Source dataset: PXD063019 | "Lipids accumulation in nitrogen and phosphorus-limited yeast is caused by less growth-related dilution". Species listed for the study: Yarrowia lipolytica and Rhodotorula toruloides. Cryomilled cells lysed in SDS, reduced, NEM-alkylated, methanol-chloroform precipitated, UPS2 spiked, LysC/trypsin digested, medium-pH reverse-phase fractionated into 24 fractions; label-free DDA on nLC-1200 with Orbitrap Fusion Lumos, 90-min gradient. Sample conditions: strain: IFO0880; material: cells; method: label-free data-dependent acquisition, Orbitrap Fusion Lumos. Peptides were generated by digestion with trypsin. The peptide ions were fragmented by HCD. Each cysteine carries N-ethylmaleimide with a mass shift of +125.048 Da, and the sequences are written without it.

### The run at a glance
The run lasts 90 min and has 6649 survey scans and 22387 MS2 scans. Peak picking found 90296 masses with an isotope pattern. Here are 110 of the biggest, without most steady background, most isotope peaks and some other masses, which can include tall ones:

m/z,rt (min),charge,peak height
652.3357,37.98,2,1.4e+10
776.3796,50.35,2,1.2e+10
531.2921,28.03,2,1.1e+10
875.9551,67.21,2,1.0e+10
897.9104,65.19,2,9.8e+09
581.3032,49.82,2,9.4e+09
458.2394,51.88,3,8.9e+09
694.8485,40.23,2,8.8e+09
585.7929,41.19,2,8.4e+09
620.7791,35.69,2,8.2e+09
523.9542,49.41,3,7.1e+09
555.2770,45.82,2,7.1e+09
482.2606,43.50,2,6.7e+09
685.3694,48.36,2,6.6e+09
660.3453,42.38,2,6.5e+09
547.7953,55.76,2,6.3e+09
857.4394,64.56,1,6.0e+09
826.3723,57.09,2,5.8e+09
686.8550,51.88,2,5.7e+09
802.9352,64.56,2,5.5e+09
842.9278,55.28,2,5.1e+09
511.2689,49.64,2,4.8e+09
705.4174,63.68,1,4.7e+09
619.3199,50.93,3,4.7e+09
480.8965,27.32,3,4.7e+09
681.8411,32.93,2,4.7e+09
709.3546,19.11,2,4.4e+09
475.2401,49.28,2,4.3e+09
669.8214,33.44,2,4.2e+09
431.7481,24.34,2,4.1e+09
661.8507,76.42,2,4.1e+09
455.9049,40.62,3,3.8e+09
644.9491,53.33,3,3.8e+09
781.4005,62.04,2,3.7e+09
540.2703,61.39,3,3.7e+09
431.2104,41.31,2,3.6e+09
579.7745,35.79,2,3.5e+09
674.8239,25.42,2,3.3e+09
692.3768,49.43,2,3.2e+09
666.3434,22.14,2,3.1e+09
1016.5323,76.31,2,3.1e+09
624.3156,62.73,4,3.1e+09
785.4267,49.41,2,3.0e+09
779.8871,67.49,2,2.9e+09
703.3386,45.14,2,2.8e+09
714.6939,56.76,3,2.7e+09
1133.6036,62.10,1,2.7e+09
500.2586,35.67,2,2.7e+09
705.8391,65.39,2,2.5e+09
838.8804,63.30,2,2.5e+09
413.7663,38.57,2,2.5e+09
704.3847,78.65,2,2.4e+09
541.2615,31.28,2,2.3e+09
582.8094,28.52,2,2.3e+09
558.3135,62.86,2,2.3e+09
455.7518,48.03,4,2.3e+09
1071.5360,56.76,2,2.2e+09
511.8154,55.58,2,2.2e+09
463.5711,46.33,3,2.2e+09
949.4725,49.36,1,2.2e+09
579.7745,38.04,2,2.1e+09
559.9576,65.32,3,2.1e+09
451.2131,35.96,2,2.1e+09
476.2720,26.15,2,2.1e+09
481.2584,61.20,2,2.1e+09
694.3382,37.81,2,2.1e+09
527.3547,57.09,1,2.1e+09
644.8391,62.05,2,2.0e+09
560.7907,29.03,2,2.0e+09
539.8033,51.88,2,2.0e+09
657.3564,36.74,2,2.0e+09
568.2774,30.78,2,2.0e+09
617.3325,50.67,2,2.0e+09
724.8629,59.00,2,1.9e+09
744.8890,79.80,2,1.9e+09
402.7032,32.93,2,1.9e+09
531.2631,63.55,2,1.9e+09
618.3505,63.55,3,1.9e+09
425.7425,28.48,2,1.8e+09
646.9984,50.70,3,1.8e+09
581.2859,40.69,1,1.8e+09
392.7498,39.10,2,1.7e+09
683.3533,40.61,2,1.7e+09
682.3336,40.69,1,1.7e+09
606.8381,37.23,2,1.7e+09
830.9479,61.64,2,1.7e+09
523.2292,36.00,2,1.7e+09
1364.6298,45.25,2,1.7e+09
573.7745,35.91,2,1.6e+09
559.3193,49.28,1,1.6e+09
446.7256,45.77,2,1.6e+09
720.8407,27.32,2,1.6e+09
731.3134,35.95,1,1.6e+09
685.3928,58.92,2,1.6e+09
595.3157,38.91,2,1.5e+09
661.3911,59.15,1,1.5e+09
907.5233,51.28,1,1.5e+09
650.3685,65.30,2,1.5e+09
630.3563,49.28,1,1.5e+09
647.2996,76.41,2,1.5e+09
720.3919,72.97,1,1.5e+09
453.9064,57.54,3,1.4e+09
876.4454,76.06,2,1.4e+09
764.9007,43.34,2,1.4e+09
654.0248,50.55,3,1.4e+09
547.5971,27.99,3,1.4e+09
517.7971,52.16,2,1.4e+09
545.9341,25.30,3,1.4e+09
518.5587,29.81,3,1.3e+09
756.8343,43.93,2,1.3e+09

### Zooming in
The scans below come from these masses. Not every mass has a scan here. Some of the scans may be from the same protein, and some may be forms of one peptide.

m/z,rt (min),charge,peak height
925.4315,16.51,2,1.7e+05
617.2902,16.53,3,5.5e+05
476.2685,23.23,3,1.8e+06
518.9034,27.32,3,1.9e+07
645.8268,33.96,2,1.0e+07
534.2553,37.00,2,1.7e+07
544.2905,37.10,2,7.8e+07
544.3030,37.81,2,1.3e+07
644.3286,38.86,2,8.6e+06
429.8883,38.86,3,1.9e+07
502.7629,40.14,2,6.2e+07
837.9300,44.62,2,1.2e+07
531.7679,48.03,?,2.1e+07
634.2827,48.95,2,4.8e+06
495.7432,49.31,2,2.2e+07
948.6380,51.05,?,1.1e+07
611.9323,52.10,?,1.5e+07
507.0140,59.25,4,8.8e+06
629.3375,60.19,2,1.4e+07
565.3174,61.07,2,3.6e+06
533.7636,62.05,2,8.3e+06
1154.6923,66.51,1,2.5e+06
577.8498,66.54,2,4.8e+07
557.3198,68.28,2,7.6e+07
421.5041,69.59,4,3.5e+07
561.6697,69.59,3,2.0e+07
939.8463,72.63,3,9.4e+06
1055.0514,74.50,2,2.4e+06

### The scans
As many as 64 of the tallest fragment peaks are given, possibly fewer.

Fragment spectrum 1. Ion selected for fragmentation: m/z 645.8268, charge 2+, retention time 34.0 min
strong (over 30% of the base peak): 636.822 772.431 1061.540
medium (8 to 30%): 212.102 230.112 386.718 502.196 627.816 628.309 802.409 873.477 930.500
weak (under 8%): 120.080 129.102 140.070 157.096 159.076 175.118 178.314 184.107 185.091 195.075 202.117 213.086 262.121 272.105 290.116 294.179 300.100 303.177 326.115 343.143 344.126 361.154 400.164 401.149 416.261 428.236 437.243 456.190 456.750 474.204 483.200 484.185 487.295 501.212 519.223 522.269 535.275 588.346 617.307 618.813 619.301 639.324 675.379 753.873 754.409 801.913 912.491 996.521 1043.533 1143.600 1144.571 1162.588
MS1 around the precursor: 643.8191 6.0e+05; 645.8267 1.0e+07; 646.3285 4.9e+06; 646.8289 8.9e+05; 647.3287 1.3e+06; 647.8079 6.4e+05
Assignment: QTMGTPSTALQR (secure, 99%)
Protein: DNA-directed RNA polymerase subunit beta (FGENESH: predicted gene_2.542, A0A0K3CA30)
Peak labels:
y1	175.118
y2	303.177
y3	416.261
y4	487.295
y5	588.346
y6	675.379
y7	772.431
y7^2	386.718
y8	873.477
y8^2	437.243
y9	930.500
y10	1061.540
y11	1162.588
b2	230.112
b3	361.154
b5	519.223
y8-H2O^2	428.236
y9-H2O	912.491
y9-H2O^2	456.750
y10-H2O	1043.533
y10-H2O^2	522.269
y11-H2O	1144.571
b2-H2O	212.102
b2-NH3	213.086
b3-H2O	343.143
b3-NH3	344.126
b4-H2O	400.164
b4-NH3	401.149
b5-H2O	501.212
b5-NH3	502.196
a2	202.117
parent-H2O^2	636.822
internal PS-CO	157.096
internal GT	159.076
internal PS	185.091
internal TMG-H2O	272.105
internal TMG	290.116

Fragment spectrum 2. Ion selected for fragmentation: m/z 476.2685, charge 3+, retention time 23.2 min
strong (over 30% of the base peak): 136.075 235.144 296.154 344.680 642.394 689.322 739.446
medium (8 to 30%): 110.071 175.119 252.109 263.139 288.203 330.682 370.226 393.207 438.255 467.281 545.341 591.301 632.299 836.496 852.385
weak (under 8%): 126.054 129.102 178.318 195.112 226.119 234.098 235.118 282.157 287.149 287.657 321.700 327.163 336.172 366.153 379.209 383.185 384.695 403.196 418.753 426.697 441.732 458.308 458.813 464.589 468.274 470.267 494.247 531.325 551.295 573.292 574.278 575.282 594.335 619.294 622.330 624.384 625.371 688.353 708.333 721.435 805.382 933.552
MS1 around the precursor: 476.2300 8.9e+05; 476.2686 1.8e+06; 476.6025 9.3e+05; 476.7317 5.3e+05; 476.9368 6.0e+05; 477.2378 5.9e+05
Assignment: GGHNKPPPPSALVR (secure, 99%)
Protein: RHTO0S01e09208g1_1 (RHTO0S_01e09208g, A0A061AEC2)
Peak labels:
y1	175.119
y4	458.308
y5	545.341
y6	642.394
y6^2	321.700
y7	739.446
y7^2	370.226
y8	836.496
y8^2	418.753
y9	933.552
y9^2	467.281
y10^2	531.325
y12^3	438.255
b3	252.109
b4	366.153
b5	494.247
b6	591.301
b6^2	296.154
b7	688.353
b7^2	344.680
b8^2	393.207
b9^2	441.732
y6-H2O	624.384
y6-NH3	625.371
y7-H2O	721.435
b3-H2O	234.098
b6-H2O	573.292
b6-NH3	574.278
b6-H2O^2	287.149
b8-NH3^2	384.695
parent-H2O^3	470.267
internal PP	195.112
imm(H)	110.071

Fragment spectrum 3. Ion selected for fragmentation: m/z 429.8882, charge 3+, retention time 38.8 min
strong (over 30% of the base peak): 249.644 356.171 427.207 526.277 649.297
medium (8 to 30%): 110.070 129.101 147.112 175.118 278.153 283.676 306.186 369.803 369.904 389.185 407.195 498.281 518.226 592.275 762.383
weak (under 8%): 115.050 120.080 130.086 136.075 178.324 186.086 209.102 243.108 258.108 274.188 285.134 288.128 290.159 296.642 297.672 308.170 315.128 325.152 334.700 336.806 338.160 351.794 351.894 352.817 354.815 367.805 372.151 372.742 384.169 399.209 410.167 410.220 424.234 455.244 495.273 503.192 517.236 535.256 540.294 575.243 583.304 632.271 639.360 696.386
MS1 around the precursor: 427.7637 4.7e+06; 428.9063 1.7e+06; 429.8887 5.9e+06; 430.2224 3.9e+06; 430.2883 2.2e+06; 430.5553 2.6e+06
Assignment: AFHAVLGGQEMK (secure, 99%)
Protein: BY PROTMAP: gi|472588191|gb|EMS25663.1| GTP-binding protein LepA [Rhodosporidium toruloides NP11] gi|647395977|emb|CDR37953.1| RHTO0S03e01266g1_1 [Rhodosporidium toruloides] (FGENESH: predicted gene_8.80, A0A0K3CF85)
Peak labels:
y1	147.112
y2	278.153
y3	407.195
y4	535.256
y5	592.275
y5^2	296.642
y6	649.297
y6^2	325.152
y7	762.383
b3	356.171
b4	427.207
b5	526.277
b6	639.360
b7	696.386
y1-H2O	129.101
y1-NH3	130.086
y3-H2O	389.185
y4-NH3	518.226
y5-NH3	575.243
y5-NH3^2	288.128
y6-NH3	632.271
b3-H2O	338.160
a5	498.281
internal GG	115.050
internal GQ	186.086
internal HA	209.102
internal GGQ	243.108
internal QE	258.108
internal FH	285.134
internal HAV	308.170
internal GQE	315.128
internal GGQE	372.151
imm(H)	110.070
imm(F)	120.080

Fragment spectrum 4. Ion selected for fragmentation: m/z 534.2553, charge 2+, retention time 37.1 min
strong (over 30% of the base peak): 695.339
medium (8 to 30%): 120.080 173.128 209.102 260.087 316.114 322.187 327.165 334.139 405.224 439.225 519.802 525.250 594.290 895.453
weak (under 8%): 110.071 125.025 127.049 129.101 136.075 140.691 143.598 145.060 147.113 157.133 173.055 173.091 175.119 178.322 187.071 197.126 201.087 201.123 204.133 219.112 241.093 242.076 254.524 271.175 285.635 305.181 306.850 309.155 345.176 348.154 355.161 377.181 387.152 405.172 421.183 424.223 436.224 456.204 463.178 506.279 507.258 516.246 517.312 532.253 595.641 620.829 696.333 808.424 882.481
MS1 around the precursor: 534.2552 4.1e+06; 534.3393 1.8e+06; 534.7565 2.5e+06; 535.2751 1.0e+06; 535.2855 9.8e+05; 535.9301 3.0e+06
Assignment: GDSITSAMTGK (secure, 99%)
Protein: BY PROTMAP: gi|472588191|gb|EMS25663.1| GTP-binding protein LepA [Rhodosporidium toruloides NP11] gi|647395977|emb|CDR37953.1| RHTO0S03e01266g1_1 [Rhodosporidium toruloides] (FGENESH: predicted gene_8.80, A0A0K3CF85)
Peak labels:
y1	147.113
y2	204.133
y3	305.181
y4	436.224
y5	507.258
y6	594.290
y7	695.339
y8	808.424
y9	895.453
b2	173.055
b3	260.087
y1-H2O	129.101
y9-H2O^2	439.225
b3-H2O	242.076
b4-H2O	355.161
b5-H2O	456.204
a2	145.060
parent-H2O^2	525.250
internal SI-CO	173.128
internal SI	201.123

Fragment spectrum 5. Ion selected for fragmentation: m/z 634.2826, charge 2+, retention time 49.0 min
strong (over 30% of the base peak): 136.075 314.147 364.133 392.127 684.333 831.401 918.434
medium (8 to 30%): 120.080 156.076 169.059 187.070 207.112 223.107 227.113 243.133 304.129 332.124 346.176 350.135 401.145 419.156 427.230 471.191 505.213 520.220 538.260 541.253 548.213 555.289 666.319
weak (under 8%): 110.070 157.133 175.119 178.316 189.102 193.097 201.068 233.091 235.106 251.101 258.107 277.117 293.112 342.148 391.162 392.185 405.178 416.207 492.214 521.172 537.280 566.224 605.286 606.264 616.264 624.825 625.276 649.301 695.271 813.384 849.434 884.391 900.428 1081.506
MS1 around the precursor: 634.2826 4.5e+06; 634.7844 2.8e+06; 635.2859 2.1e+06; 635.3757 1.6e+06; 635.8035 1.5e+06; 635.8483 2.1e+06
Assignment: EGYSFEQISAH (secure, 99%)
Protein: Peptide hydrolase (FGENESH: predicted gene_10.253, A0A0K3CM66)
Peak labels:
y1	156.076
y2	227.113
y3	314.147
y4	427.230
y5	555.289
y6	684.333
y7	831.401
y7^2	416.207
y8	918.434
y9	1081.506
y9^2	541.253
b2	187.070
b3	350.135
y5-H2O	537.280
y5-NH3	538.260
y6-H2O	666.319
y7-H2O	813.384
y8-H2O	900.428
b2-H2O	169.059
b3-H2O	332.124
b4-H2O	419.156
b5-H2O	566.224
b6-H2O	695.271
parent-H2O^2	625.276
internal YS-CO	223.107
internal YS-H2O	233.091
internal YS	251.101
internal EQ	258.107
internal FE	277.117
internal FEQ	405.178
imm(H)	110.070
imm(F)	120.080
imm(Y)	136.075

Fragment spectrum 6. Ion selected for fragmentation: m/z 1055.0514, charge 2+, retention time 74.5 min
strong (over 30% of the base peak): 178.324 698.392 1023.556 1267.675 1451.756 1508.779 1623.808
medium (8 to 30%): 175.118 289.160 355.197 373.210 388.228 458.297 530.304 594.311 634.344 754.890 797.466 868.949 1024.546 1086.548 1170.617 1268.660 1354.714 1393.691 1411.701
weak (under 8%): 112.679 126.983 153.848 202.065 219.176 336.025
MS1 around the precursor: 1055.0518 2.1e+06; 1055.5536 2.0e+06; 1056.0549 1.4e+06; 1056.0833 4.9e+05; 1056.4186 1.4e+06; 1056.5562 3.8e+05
Assignment: LSTALDGPSPFPEVPAAAVNR (secure, 99%)
Protein: Peptide hydrolase (FGENESH: predicted gene_10.253, A0A0K3CM66)
Peak labels:
y1	175.118
y2	289.160
y3	388.228
y5	530.304
y7	698.392
y8	797.466
y10	1023.556
y11	1170.617
y12	1267.675
y12^2	634.344
y13	1354.714
y14	1451.756
y15^2	754.890
y16	1623.808
y17^2	868.949
b4	373.210
b11	1086.548
b14	1411.701
b15	1508.779
b4-H2O	355.197
b14-H2O	1393.691

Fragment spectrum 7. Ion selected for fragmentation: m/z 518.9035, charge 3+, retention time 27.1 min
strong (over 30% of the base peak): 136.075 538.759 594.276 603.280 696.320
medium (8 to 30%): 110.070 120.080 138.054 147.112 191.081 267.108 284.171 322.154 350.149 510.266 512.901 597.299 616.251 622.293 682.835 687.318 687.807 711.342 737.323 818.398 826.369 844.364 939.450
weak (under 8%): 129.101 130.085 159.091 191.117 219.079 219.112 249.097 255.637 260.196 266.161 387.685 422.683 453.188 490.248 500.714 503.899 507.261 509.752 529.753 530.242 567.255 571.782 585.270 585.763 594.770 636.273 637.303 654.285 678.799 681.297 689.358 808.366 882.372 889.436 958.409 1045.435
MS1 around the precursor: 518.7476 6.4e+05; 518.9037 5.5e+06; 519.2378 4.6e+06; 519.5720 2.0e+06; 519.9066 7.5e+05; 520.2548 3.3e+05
Assignment: YWEHIDNSPEHK (secure, 99%)
Protein: BY PROTMAP: gi|472586964|gb|EMS24463.1| SWI/SNF family DNA-dependent ATPase Ris1 [Rhodosporidium toruloides NP11] gi|647394852|emb|CDR36086.1| RHTO0S01e13960g1_1 [Rhodosporidium toruloides] (FGENESH: predicted gene_2.294, A0A0K3C6G7)
Peak labels:
y1	147.112
y2	284.171
y4	510.266
y4^2	255.637
y5	597.299
y6	711.342
y7	826.369
y8	939.450
y9^2	538.759
y10^2	603.280
y11^2	696.320
b2	350.149
b4	616.251
b6	844.364
b6^2	422.683
b7	958.409
b8	1045.435
b10^2	636.273
y1-H2O	129.101
y1-NH3	130.085
y2-H2O	266.161
y7-H2O	808.366
y9-H2O^2	529.753
y9-NH3^2	530.242
y10-H2O^2	594.276
y10-NH3^2	594.770
y11-H2O^2	687.318
y11-NH3^2	687.807
a2	322.154
parent-H2O^3	512.901
internal EH-H2O	249.097
internal EH	267.108
internal WEH	453.188
imm(H)	110.070
imm(Y)	136.075
imm(W)	159.091

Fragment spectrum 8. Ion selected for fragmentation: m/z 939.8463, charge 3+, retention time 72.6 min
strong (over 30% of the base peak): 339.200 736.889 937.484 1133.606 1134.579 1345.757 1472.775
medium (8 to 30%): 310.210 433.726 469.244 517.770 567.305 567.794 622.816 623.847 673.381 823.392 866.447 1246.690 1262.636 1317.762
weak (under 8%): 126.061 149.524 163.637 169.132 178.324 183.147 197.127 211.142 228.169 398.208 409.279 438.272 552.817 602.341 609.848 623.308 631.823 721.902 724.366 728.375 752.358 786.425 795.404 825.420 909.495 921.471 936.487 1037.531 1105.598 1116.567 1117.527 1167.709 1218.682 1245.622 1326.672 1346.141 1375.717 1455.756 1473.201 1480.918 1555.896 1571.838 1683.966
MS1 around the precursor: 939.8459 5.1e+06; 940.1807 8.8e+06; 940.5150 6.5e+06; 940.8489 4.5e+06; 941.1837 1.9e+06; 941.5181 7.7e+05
Assignment: RNEPQVAAAPVIVPLQPTIAEQNAYK (secure, 99%)
Protein: BY PROTMAP: gi|472586964|gb|EMS24463.1| SWI/SNF family DNA-dependent ATPase Ris1 [Rhodosporidium toruloides NP11] gi|647394852|emb|CDR36086.1| RHTO0S01e13960g1_1 [Rhodosporidium toruloides] (FGENESH: predicted gene_2.294, A0A0K3C6G7)
Peak labels:
y5	623.308
y6	752.358
y7	823.392
y8	936.487
y9	1037.531
y10	1134.579
y10^2	567.794
y11	1262.636
y11^2	631.823
y12	1375.717
y13	1472.775
y13^2	736.889
y14	1571.838
y14^2	786.425
b6	724.366
b7	795.404
b7^2	398.208
b8	866.447
b8^2	433.726
b9	937.484
b9^2	469.244
b10^2	517.770
b11	1133.606
b11^2	567.305
b12	1246.690
b12^2	623.847
b13	1345.757
b13^2	673.381
b14^2	721.902
b15	1555.896
b16	1683.966
y11-NH3	1245.622
y11-H2O^2	622.816
y13-NH3	1455.756
y13-NH3^2	728.375
b11-NH3	1116.567
a9	909.495
a13	1317.762
internal PV-CO	169.132
internal PL-CO	183.147
internal PV	197.127
internal PL	211.142
internal PVI	310.210
internal PLQ	339.200
internal PVIV	409.279
internal VPLQ	438.272

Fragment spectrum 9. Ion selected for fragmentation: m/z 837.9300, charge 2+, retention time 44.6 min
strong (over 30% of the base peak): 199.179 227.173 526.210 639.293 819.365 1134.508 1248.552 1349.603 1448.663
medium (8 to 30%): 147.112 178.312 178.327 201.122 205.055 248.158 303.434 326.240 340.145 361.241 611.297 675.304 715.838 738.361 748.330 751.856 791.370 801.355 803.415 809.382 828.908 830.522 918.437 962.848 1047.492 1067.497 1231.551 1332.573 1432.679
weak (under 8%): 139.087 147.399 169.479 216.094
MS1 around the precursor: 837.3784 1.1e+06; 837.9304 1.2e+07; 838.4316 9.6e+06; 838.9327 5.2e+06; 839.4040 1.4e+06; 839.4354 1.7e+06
Assignment: LLVTNSEDANQELTK (secure, 99%)
Protein: RHTO0S17e02454g1_1 (RHTO0S_17e02454g, A0A061BG88)
Peak labels:
y1	147.112
y2	248.158
y3	361.241
y7	803.415
y8	918.437
y9	1047.492
y10	1134.508
y11	1248.552
y12	1349.603
y12^2	675.304
y13	1448.663
b2	227.173
b3	326.240
y12-NH3	1332.573
y13-H2O^2	715.838
a2	199.179
parent-H2O^2	828.908
internal VT	201.122
internal TN	216.094

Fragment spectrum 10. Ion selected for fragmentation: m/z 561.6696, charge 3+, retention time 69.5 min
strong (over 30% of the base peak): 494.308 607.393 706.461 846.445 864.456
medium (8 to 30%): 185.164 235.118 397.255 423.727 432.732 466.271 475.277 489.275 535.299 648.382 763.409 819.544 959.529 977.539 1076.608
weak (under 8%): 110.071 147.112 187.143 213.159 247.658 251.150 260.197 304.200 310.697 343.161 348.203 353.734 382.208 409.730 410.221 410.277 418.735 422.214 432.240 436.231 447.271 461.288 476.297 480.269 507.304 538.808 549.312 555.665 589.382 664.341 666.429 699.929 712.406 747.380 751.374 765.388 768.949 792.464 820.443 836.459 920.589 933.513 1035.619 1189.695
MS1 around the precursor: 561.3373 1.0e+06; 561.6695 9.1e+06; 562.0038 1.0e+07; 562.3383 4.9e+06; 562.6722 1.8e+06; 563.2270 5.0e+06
Assignment: VGQHLIDTIVLPHLK (secure, 99%)
Protein: DNA-directed RNA polymerase subunit beta (FGENESH: predicted gene_2.542, A0A0K3CA30)
Peak labels:
y1	147.112
y2	260.197
y3	397.255
y4	494.308
y4^2	247.658
y5	607.393
y5^2	304.200
y6	706.461
y6^2	353.734
y7	819.544
y7^2	410.277
y8	920.589
y9	1035.619
y12^2	699.929
y14^2	792.464
b4	422.214
b5	535.299
b6	648.382
b7	763.409
b7^2	382.208
b8	864.456
b8^2	432.732
b9	977.539
b9^2	489.275
b10	1076.608
b10^2	538.808
b11	1189.695
b13^2	712.406
b14^2	768.949
y4-H2O	476.297
b8-H2O	846.445
b8-H2O^2	423.727
b9-H2O	959.529
b9-H2O^2	480.269
a5	507.304
a8	836.459
parent-H2O^3	555.665
internal IV-CO	185.164
internal IV	213.159
internal PH	235.118
internal HL	251.150
internal LPH	348.203
internal GQHL	436.231
internal VLPH	447.271
internal LPHL	461.288
imm(H)	110.071

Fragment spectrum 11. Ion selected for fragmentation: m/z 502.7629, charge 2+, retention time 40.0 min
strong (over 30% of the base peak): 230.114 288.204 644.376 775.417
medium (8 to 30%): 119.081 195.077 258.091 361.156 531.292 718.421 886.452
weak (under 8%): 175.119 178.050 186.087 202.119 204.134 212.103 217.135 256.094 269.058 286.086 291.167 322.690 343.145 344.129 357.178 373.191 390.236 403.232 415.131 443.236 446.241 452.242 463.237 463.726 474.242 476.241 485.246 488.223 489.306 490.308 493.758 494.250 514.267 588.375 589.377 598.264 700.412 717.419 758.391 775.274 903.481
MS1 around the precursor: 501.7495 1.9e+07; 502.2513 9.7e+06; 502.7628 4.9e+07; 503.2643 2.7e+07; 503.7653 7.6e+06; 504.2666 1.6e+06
Assignment: TQMLQDIR (secure, 99%)
Protein: DNA-directed RNA polymerase subunit beta (FGENESH: predicted gene_2.542, A0A0K3CA30)
Peak labels:
y1	175.119
y2	288.204
y3	403.232
y4	531.292
y5	644.376
y5^2	322.690
y6	775.417
y7	903.481
y7^2	452.242
b2	230.114
b3	361.156
b4	474.242
y4-NH3	514.267
y6-NH3	758.391
y7-NH3	886.452
y7-H2O^2	443.236
b2-H2O	212.103
b3-H2O	343.145
b3-NH3	344.129
a2	202.119
parent-H2O^2	493.758
parent-NH3^2	494.250
internal LQD	357.178
internal QML	373.191
internal MLQD	488.223
Looks chimeric with: GCEVVVSGK, 2+, precursor 501.75. Ions: y2 204.134, b2 286.086, y3 291.167, y4 390.236, b3 415.131, y5 489.306, y6 588.375, y7 717.419

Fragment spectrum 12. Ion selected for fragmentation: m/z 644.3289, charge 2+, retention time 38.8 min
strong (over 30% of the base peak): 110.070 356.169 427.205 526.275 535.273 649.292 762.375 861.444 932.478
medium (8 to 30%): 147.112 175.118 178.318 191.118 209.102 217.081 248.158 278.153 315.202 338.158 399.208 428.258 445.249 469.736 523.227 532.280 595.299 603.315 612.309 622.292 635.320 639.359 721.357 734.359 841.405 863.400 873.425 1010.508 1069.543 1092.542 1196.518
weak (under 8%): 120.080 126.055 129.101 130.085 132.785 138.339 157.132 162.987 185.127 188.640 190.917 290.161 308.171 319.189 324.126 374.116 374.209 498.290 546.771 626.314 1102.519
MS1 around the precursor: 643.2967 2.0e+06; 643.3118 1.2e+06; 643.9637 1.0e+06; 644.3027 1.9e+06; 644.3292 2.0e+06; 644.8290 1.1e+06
The same neutral mass as scan 3, at another charge and at about the same time. Shared peaks include that scan's b3, b4, b5, b6, y1, y2, y6 and y7.
Assignment: AFHAVLGGQEMK (secure, 99%)
Protein: BY PROTMAP: gi|472588191|gb|EMS25663.1| GTP-binding protein LepA [Rhodosporidium toruloides NP11] gi|647395977|emb|CDR37953.1| RHTO0S03e01266g1_1 [Rhodosporidium toruloides] (FGENESH: predicted gene_8.80, A0A0K3CF85)
Peak labels:
y1	147.112
y2	278.153
y6	649.292
y7	762.375
y8	861.444
y9	932.478
y10	1069.543
y10^2	535.273
b3	356.169
b4	427.205
b5	526.275
b6	639.359
b10	1010.508
y1-H2O	129.101
y1-NH3	130.085
b3-H2O	338.158
a2	191.118
parent-H2O^2	635.320
internal HA	209.102
internal HAV	308.171
imm(H)	110.070
imm(F)	120.080

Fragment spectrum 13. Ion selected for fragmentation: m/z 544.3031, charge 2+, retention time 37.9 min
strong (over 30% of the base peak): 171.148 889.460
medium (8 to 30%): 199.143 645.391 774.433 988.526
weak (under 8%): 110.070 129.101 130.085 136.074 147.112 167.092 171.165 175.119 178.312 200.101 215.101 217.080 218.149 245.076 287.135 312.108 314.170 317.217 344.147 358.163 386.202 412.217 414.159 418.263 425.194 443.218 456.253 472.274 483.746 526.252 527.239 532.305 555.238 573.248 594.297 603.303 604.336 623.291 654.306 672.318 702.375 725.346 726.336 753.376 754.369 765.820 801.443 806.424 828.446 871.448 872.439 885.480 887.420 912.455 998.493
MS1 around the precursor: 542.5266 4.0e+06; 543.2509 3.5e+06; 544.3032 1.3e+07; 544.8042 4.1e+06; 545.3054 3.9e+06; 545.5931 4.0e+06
Assignment: VVDELNTVAK (secure, 99%)
Protein: BY PROTMAP: gi|472581341|gb|EMS19080.1| tubulin folding cofactor C [Rhodosporidium toruloides NP11] gi|647395474|emb|CDR36914.1| RHTO0S02e08460g1_1 [Rhodosporidium toruloides] (FGENESH: predicted gene_8.222, A0A0K3CMU9)
Peak labels:
y1	147.112
y2	218.149
y3	317.217
y4	418.263
y5	532.305
y6	645.391
y7	774.433
y8	889.460
y9	988.526
b2	199.143
b3	314.170
y1-H2O	129.101
y1-NH3	130.085
y8-H2O	871.448
y8-NH3	872.439
b7-H2O	753.376
a2	171.148
internal VD	215.101
internal DE-CO	217.080
internal DE	245.076
internal NTVA	386.202

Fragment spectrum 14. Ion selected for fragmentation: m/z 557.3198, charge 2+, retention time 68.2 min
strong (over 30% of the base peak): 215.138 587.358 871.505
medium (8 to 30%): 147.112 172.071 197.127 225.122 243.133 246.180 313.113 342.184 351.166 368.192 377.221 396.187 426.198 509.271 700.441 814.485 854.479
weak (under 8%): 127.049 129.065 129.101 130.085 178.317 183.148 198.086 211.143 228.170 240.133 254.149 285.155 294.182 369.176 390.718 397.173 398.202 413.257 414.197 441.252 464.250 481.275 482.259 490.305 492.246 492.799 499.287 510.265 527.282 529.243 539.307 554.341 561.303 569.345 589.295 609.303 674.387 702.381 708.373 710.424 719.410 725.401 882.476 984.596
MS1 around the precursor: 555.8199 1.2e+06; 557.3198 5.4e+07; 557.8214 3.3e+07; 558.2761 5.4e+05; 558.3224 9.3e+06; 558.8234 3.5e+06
Assignment: ELGNLPIMVK (secure, 99%)
Protein: DNA-directed RNA polymerase subunit beta (FGENESH: predicted gene_2.542, A0A0K3CA30)
Peak labels:
y1	147.112
y2	246.180
y3	377.221
y4	490.305
y5	587.358
y5^2	294.182
y6	700.441
y7	814.485
y8	871.505
y9	984.596
y9^2	492.799
b2	243.133
b4	414.197
b5	527.282
y1-H2O	129.101
y1-NH3	130.085
y2-H2O	228.170
y8-NH3	854.479
b2-H2O	225.122
b4-H2O	396.187
b4-NH3	397.173
b5-H2O	509.271
b7-H2O	719.410
a2	215.138
a5	499.287
internal GN	172.071
internal LP-CO	183.148
internal LP	211.143
internal LGN	285.155
internal PIM	342.184
internal PIMV	441.252

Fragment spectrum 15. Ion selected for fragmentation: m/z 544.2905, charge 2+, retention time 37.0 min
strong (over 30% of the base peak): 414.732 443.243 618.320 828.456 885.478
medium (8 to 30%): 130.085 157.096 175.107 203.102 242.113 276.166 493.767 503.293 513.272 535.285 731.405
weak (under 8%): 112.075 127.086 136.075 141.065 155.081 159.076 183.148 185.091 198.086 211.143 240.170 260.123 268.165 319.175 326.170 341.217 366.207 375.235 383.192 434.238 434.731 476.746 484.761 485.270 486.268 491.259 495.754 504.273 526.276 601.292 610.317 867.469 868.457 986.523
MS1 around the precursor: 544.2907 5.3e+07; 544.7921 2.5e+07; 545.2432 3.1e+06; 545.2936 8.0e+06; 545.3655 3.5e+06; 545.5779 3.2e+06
Assignment: TTGPLDQVTR (secure, 99%)
Protein: DNA-directed RNA polymerase subunit beta (FGENESH: predicted gene_2.542, A0A0K3CA30)
Peak labels:
y2	276.166
y3	375.235
y4	503.293
y5	618.320
y6	731.405
y6^2	366.207
y7	828.456
y7^2	414.732
y8	885.478
y8^2	443.243
y9	986.523
y9^2	493.767
b2	203.102
b3	260.123
y4-NH3	486.268
y5-NH3	601.292
y8-H2O	867.469
y8-NH3	868.457
y8-H2O^2	434.238
y8-NH3^2	434.731
y9-H2O^2	484.761
b2-H2O	185.091
b3-H2O	242.113
a2	175.107
parent-H2O^2	535.285
internal GP-CO	127.086
internal TG-H2O	141.065
internal GP	155.081
internal TG	159.076
internal PL-CO	183.148
internal PL	211.143
internal GPL	268.165
internal PLD	326.170
internal GPLD	383.192

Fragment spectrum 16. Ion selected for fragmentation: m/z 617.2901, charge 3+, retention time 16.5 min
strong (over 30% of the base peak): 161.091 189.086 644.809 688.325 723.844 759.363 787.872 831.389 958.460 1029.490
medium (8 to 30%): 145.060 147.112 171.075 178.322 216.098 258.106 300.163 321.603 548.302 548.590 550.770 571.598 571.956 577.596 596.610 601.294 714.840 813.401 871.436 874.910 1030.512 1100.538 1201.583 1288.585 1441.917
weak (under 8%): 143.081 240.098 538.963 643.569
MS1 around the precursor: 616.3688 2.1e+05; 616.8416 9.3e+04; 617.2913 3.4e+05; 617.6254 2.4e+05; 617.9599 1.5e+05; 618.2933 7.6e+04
Assignment: TSSGAASSTAASN[Deamidated]HASGSGIK (probable, 95%)
Protein: BY PROTMAP: gi|472586964|gb|EMS24463.1| SWI/SNF family DNA-dependent ATPase Ris1 [Rhodosporidium toruloides NP11] gi|647394852|emb|CDR36086.1| RHTO0S01e13960g1_1 [Rhodosporidium toruloides] (FGENESH: predicted gene_2.294, A0A0K3C6G7)
Peak labels:
y1	147.112
y6	548.302
y9	871.436
y10	958.460
y11	1029.490
y12	1100.538
y12^2	550.770
y13	1201.583
y13^2	601.294
y14^2	644.809
y15^2	688.325
y16^2	723.844
y17^2	759.363
y18^2	787.872
y19^2	831.389
y20^2	874.910
b2	189.086
y16-H2O^2	714.840
b2-H2O	171.075
b3-H2O	258.106
a2	161.091
internal AA	143.081
internal SG	145.060
internal SGA	216.098

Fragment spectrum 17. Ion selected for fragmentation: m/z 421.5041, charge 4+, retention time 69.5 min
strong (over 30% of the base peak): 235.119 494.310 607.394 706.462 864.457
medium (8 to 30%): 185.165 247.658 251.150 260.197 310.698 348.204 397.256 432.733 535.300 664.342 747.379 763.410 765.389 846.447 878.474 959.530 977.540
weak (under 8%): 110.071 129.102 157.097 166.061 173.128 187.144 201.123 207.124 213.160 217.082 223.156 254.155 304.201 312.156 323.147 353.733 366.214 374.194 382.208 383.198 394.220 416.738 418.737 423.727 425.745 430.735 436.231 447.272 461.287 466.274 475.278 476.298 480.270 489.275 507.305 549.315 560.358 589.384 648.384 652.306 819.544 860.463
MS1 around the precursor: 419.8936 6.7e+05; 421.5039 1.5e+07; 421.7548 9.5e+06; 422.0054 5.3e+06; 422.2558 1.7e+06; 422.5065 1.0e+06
The same neutral mass as scan 10, in a different charge state and at about the same time. Shared peaks include that scan's y3, y4, y4^2, y5, y5^2, y6, y6^2 and y7.
Assignment: VGQHLIDTIVLPHLK (secure, 99%)
Protein: DNA-directed RNA polymerase subunit beta (FGENESH: predicted gene_2.542, A0A0K3CA30)
Peak labels:
y2	260.197
y3	397.256
y4	494.310
y4^2	247.658
y5	607.394
y5^2	304.201
y6	706.462
y6^2	353.733
y7	819.544
b2	157.097
b5	535.300
b6	648.384
b7	763.410
b7^2	382.208
b8	864.457
b8^2	432.733
b9	977.540
b9^2	489.275
b13^3	475.278
y4-H2O	476.298
b8-H2O	846.447
b8-H2O^2	423.727
b9-H2O	959.530
b9-H2O^2	480.270
a2	129.102
a5	507.305
internal IV-CO	185.165
internal PH-CO	207.124
internal IV	213.160
internal DT	217.082
internal HL-CO	223.156
internal PH	235.119
internal HL	251.150
internal GQH	323.147
internal LPH	348.204
internal GQHL	436.231
internal VLPH	447.272
internal LPHL	461.287
imm(H)	110.071

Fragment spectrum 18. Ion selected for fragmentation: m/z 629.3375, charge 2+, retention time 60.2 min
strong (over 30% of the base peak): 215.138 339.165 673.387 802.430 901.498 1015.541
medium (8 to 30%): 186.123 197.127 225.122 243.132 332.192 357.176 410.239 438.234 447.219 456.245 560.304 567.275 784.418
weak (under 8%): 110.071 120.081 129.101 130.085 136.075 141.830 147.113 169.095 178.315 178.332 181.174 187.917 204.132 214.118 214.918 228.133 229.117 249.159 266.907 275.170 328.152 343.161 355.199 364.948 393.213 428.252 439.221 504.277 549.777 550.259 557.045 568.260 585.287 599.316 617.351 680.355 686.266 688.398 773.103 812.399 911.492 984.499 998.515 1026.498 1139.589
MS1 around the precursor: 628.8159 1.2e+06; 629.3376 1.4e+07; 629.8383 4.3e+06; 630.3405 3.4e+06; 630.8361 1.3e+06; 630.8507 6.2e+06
Assignment: ELNVEILN[Deamidated]GQK (secure, 99%)
Protein: HAD-like domain-containing protein (FGENESH: predicted gene_16.98, A0A0K3CV83)
Peak labels:
y1	147.113
y2	275.170
y3	332.192
y4	447.219
y5	560.304
y6	673.387
y7	802.430
y8	901.498
y9	1015.541
b2	243.132
b3	357.176
b4	456.245
b5	585.287
y1-H2O	129.101
y1-NH3	130.085
y7-H2O	784.418
y9-NH3	998.515
b2-H2O	225.122
b3-H2O	339.165
b4-H2O	438.234
b4-NH3	439.221
b5-H2O	567.275
b5-NH3	568.260
b6-H2O	680.355
a2	215.138
a4	428.252
internal NV-CO	186.123
internal NV	214.118
internal LN	228.133
internal VE	229.117
internal NVE	343.161

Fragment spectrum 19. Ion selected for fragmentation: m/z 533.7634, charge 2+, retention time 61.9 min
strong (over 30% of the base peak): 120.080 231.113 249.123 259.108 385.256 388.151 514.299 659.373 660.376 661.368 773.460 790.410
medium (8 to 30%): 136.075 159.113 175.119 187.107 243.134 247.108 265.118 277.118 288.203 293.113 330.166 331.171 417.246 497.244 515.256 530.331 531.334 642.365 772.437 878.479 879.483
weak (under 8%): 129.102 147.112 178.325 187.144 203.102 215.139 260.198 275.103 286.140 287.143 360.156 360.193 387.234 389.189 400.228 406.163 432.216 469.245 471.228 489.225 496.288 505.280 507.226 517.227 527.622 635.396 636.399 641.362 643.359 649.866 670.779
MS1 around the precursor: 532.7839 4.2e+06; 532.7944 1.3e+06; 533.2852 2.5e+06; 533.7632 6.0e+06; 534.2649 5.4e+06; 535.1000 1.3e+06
Assignment: EFEFEPIR (secure, 99%)
Protein: Double-strand break repair protein (FGENESH: predicted gene_8.427, A0A0K3CNF6)
Peak labels:
y1	175.119
y2	288.203
y3	385.256
y4	514.299
y5	661.368
y6	790.410
y7^2	469.245
b2	277.118
b3	406.163
y4-H2O	496.288
y5-H2O	643.359
b2-H2O	259.108
b3-H2O	388.151
a2	249.123
imm(F)	120.080

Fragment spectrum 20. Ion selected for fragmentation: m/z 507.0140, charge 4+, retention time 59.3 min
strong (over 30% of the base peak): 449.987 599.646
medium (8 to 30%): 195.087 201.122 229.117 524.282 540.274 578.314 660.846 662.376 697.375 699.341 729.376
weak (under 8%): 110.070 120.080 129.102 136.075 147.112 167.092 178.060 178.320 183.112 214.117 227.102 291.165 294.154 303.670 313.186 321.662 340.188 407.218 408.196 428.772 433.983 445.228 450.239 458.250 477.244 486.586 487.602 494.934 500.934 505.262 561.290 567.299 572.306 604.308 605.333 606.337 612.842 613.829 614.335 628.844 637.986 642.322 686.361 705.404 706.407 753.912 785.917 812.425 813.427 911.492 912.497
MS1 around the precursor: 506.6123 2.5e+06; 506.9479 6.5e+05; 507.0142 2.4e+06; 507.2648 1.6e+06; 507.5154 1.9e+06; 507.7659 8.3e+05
Assignment: LDPEIHLQPM[Oxidation]YRPPFR (secure, 99%)
Protein: Acyl-CoA N-acyltransferase (FGENESH: predicted gene_3.40, A0A0K3CA32)
Peak labels:
y8^2	540.274
y9^2	604.308
y10^2	660.846
y11^2	729.376
y11^3	486.586
y12^2	785.917
y12^3	524.282
y13^3	567.299
y14^3	599.646
y14^4	449.987
y15^3	637.986
b2	229.117
y9-CH4SO^2	572.306
y10-CH4SO^2	628.844
y11-CH4SO^2	697.375
a2	201.122
internal PE	227.102
internal PEI	340.188
internal PEIH	477.244
imm(H)	110.070
imm(F)	120.080
imm(Y)	136.075
y14^4 M+1	450.239
Looks chimeric with: GHVNVVVIGHVDSGK, 3+, precursor 506.28. Ions: y1 147.112, b2 195.087, y3 291.165, b3 294.154, b4 408.196, y5 505.262, b6 606.337, y6 642.322, y7 699.341, b7 705.404, y8 812.425, y9 911.492

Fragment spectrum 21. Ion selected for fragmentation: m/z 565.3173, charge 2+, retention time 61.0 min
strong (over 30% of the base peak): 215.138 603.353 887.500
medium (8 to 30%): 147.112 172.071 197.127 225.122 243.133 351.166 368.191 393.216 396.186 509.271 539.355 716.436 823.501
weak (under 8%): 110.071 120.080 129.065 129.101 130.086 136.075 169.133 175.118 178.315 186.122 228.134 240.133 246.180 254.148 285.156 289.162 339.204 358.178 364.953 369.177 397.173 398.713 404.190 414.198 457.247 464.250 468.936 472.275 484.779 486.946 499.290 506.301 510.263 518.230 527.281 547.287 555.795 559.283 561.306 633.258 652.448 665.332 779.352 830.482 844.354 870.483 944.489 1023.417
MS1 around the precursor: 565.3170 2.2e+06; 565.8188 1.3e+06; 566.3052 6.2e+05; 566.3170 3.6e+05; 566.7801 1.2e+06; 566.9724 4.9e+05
Against scan 14, this peptide measures about 16.00 Da heavier. Recurring here: scan 14's b2, b4, b5, y1 and y2. Shifted by that mass: scan 14's y3 to 393.216, y4 to 506.301, y5 to 603.353, y6 to 716.436, y7 to 830.482.
Assignment: ELGNLPIM[Oxidation]VK (secure, 99%)
Protein: DNA-directed RNA polymerase subunit beta (FGENESH: predicted gene_2.542, A0A0K3CA30)
Peak labels:
y1	147.112
y2	246.180
y3	393.216
y4	506.301
y5	603.353
y6	716.436
y7	830.482
y8	887.500
b2	243.133
b4	414.198
b5	527.281
y1-H2O	129.101
y1-NH3	130.086
y5-CH4SO	539.355
y8-CH4SO	823.501
b2-H2O	225.122
b4-H2O	396.186
b4-NH3	397.173
b5-H2O	509.271
a2	215.138
a5	499.290
internal GN	172.071
internal NL	228.134
internal LGN	285.156
internal PIM[Oxidation]	358.178
internal PIM[Oxidation]V	457.247

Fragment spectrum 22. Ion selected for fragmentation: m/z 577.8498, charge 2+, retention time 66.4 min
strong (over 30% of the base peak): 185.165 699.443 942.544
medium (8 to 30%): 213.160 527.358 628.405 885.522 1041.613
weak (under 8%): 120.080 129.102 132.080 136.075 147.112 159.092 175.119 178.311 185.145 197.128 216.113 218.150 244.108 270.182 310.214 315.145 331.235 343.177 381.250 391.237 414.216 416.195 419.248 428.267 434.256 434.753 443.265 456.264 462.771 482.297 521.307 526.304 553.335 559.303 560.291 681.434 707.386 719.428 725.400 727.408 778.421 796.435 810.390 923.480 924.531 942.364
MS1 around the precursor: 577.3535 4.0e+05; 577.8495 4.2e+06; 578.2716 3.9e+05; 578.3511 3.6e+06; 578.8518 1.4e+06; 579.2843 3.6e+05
Assignment: IVGWATPVLAK (secure, 99%)
Protein: DNA-directed RNA polymerase subunit beta (FGENESH: predicted gene_2.542, A0A0K3CA30)
Peak labels:
y1	147.112
y2	218.150
y3	331.235
y5	527.358
y6	628.405
y7	699.443
y8	885.522
y8^2	443.265
y9	942.544
y10	1041.613
y10^2	521.307
b2	213.160
b3	270.182
b4	456.264
b7	725.400
y1-H2O	129.102
y7-H2O	681.434
y8-H2O^2	434.256
y8-NH3^2	434.753
y9-H2O	924.531
y9-H2O^2	462.771
b7-H2O	707.386
a2	185.165
a4	428.267
internal PV	197.128
internal GW-CO	216.113
internal GW	244.108
internal PVL	310.214
internal GWA	315.145
internal VGW	343.177
internal PVLA	381.250
internal VGWA	414.216
internal GWAT	416.195
imm(W)	159.092

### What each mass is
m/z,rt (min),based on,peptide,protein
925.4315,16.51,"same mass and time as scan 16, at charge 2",TSSGAASSTAASN[Deamidated]HASGSGIK,BY PROTMAP: gi|472586964|gb|EMS24463.1| SWI/SNF family DNA-dependent ATPase Ris1 [Rhodosporidium toruloides NP11] gi|647394852|emb|CDR36086.1| RHTO0S01e13960g1_1 [Rhodosporidium toruloides] (A0A0K3C6G7)
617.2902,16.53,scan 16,TSSGAASSTAASN[Deamidated]HASGSGIK,BY PROTMAP: gi|472586964|gb|EMS24463.1| SWI/SNF family DNA-dependent ATPase Ris1 [Rhodosporidium toruloides NP11] gi|647394852|emb|CDR36086.1| RHTO0S01e13960g1_1 [Rhodosporidium toruloides] (A0A0K3C6G7)
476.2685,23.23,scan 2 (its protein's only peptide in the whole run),GGHNKPPPPSALVR,RHTO0S01e09208g1_1 (A0A061AEC2) (rests on one peptide)
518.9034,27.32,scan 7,YWEHIDNSPEHK,BY PROTMAP: gi|472586964|gb|EMS24463.1| SWI/SNF family DNA-dependent ATPase Ris1 [Rhodosporidium toruloides NP11] gi|647394852|emb|CDR36086.1| RHTO0S01e13960g1_1 [Rhodosporidium toruloides] (A0A0K3C6G7)
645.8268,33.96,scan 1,QTMGTPSTALQR,DNA-directed RNA polymerase subunit beta (A0A0K3CA30)
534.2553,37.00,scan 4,GDSITSAMTGK,BY PROTMAP: gi|472588191|gb|EMS25663.1| GTP-binding protein LepA [Rhodosporidium toruloides NP11] gi|647395977|emb|CDR37953.1| RHTO0S03e01266g1_1 [Rhodosporidium toruloides] (A0A0K3CF85)
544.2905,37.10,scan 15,TTGPLDQVTR,DNA-directed RNA polymerase subunit beta (A0A0K3CA30)
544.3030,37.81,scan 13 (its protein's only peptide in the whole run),VVDELNTVAK,BY PROTMAP: gi|472581341|gb|EMS19080.1| tubulin folding cofactor C [Rhodosporidium toruloides NP11] gi|647395474|emb|CDR36914.1| RHTO0S02e08460g1_1 [Rhodosporidium toruloides] (A0A0K3CMU9) (rests on one peptide)
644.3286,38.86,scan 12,AFHAVLGGQEMK,BY PROTMAP: gi|472588191|gb|EMS25663.1| GTP-binding protein LepA [Rhodosporidium toruloides NP11] gi|647395977|emb|CDR37953.1| RHTO0S03e01266g1_1 [Rhodosporidium toruloides] (A0A0K3CF85)
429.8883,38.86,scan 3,AFHAVLGGQEMK,BY PROTMAP: gi|472588191|gb|EMS25663.1| GTP-binding protein LepA [Rhodosporidium toruloides NP11] gi|647395977|emb|CDR37953.1| RHTO0S03e01266g1_1 [Rhodosporidium toruloides] (A0A0K3CF85)
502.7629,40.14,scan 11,TQMLQDIR,DNA-directed RNA polymerase subunit beta (A0A0K3CA30)
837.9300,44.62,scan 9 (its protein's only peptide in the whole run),LLVTNSEDANQELTK,RHTO0S17e02454g1_1 (A0A061BG88) (rests on one peptide)
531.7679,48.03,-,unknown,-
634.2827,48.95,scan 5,EGYSFEQISAH,Peptide hydrolase (A0A0K3CM66)
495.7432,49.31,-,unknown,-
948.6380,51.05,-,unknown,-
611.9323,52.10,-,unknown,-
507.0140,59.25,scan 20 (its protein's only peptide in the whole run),LDPEIHLQPM[Oxidation]YRPPFR,Acyl-CoA N-acyltransferase (A0A0K3CA32) (rests on one peptide)
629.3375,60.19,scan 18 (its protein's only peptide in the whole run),ELNVEILN[Deamidated]GQK,HAD-like domain-containing protein (A0A0K3CV83) (rests on one peptide)
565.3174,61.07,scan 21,ELGNLPIM[Oxidation]VK,DNA-directed RNA polymerase subunit beta (A0A0K3CA30)
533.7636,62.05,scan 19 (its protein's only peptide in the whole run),EFEFEPIR,Double-strand break repair protein (A0A0K3CNF6) (rests on one peptide)
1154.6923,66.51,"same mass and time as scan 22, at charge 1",IVGWATPVLAK,DNA-directed RNA polymerase subunit beta (A0A0K3CA30)
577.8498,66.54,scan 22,IVGWATPVLAK,DNA-directed RNA polymerase subunit beta (A0A0K3CA30)
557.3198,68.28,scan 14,ELGNLPIMVK,DNA-directed RNA polymerase subunit beta (A0A0K3CA30)
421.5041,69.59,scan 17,VGQHLIDTIVLPHLK,DNA-directed RNA polymerase subunit beta (A0A0K3CA30)
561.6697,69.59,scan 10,VGQHLIDTIVLPHLK,DNA-directed RNA polymerase subunit beta (A0A0K3CA30)
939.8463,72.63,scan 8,RNEPQVAAAPVIVPLQPTIAEQNAYK,BY PROTMAP: gi|472586964|gb|EMS24463.1| SWI/SNF family DNA-dependent ATPase Ris1 [Rhodosporidium toruloides NP11] gi|647394852|emb|CDR36086.1| RHTO0S01e13960g1_1 [Rhodosporidium toruloides] (A0A0K3C6G7)
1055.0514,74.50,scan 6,LSTALDGPSPFPEVPAAAVNR,Peptide hydrolase (A0A0K3CM66)

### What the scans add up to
- Scans 1, 10, 11, 14, 15, 17, 21 and 22: 6 peptides of DNA-directed RNA polymerase subunit beta (FGENESH: predicted gene_2.542, A0A0K3CA30). These scans cover residues 175-184, 365-379, 440-447, 607-617, 738-749 and 1065-1074 of its 1235 residues.
- Scans 3, 4 and 12: 2 peptides of BY PROTMAP: gi|472588191|gb|EMS25663.1| GTP-binding protein LepA [Rhodosporidium toruloides NP11] gi|647395977|emb|CDR37953.1| RHTO0S03e01266g1_1 [Rhodosporidium toruloides] (FGENESH: predicted gene_8.80, A0A0K3CF85). These scans cover residues 307-317 and 706-717 of its 721 residues.
- Scans 5 and 6: 2 peptides of Peptide hydrolase (FGENESH: predicted gene_10.253, A0A0K3CM66). These scans cover residues 117-137 and 429-439 of its 456 residues.
- Scans 7, 8 and 16: 3 peptides of BY PROTMAP: gi|472586964|gb|EMS24463.1| SWI/SNF family DNA-dependent ATPase Ris1 [Rhodosporidium toruloides NP11] gi|647394852|emb|CDR36086.1| RHTO0S01e13960g1_1 [Rhodosporidium toruloides] (FGENESH: predicted gene_2.294, A0A0K3C6G7). These scans cover residues 93-104, 133-153 and 222-247 of its 1158 residues.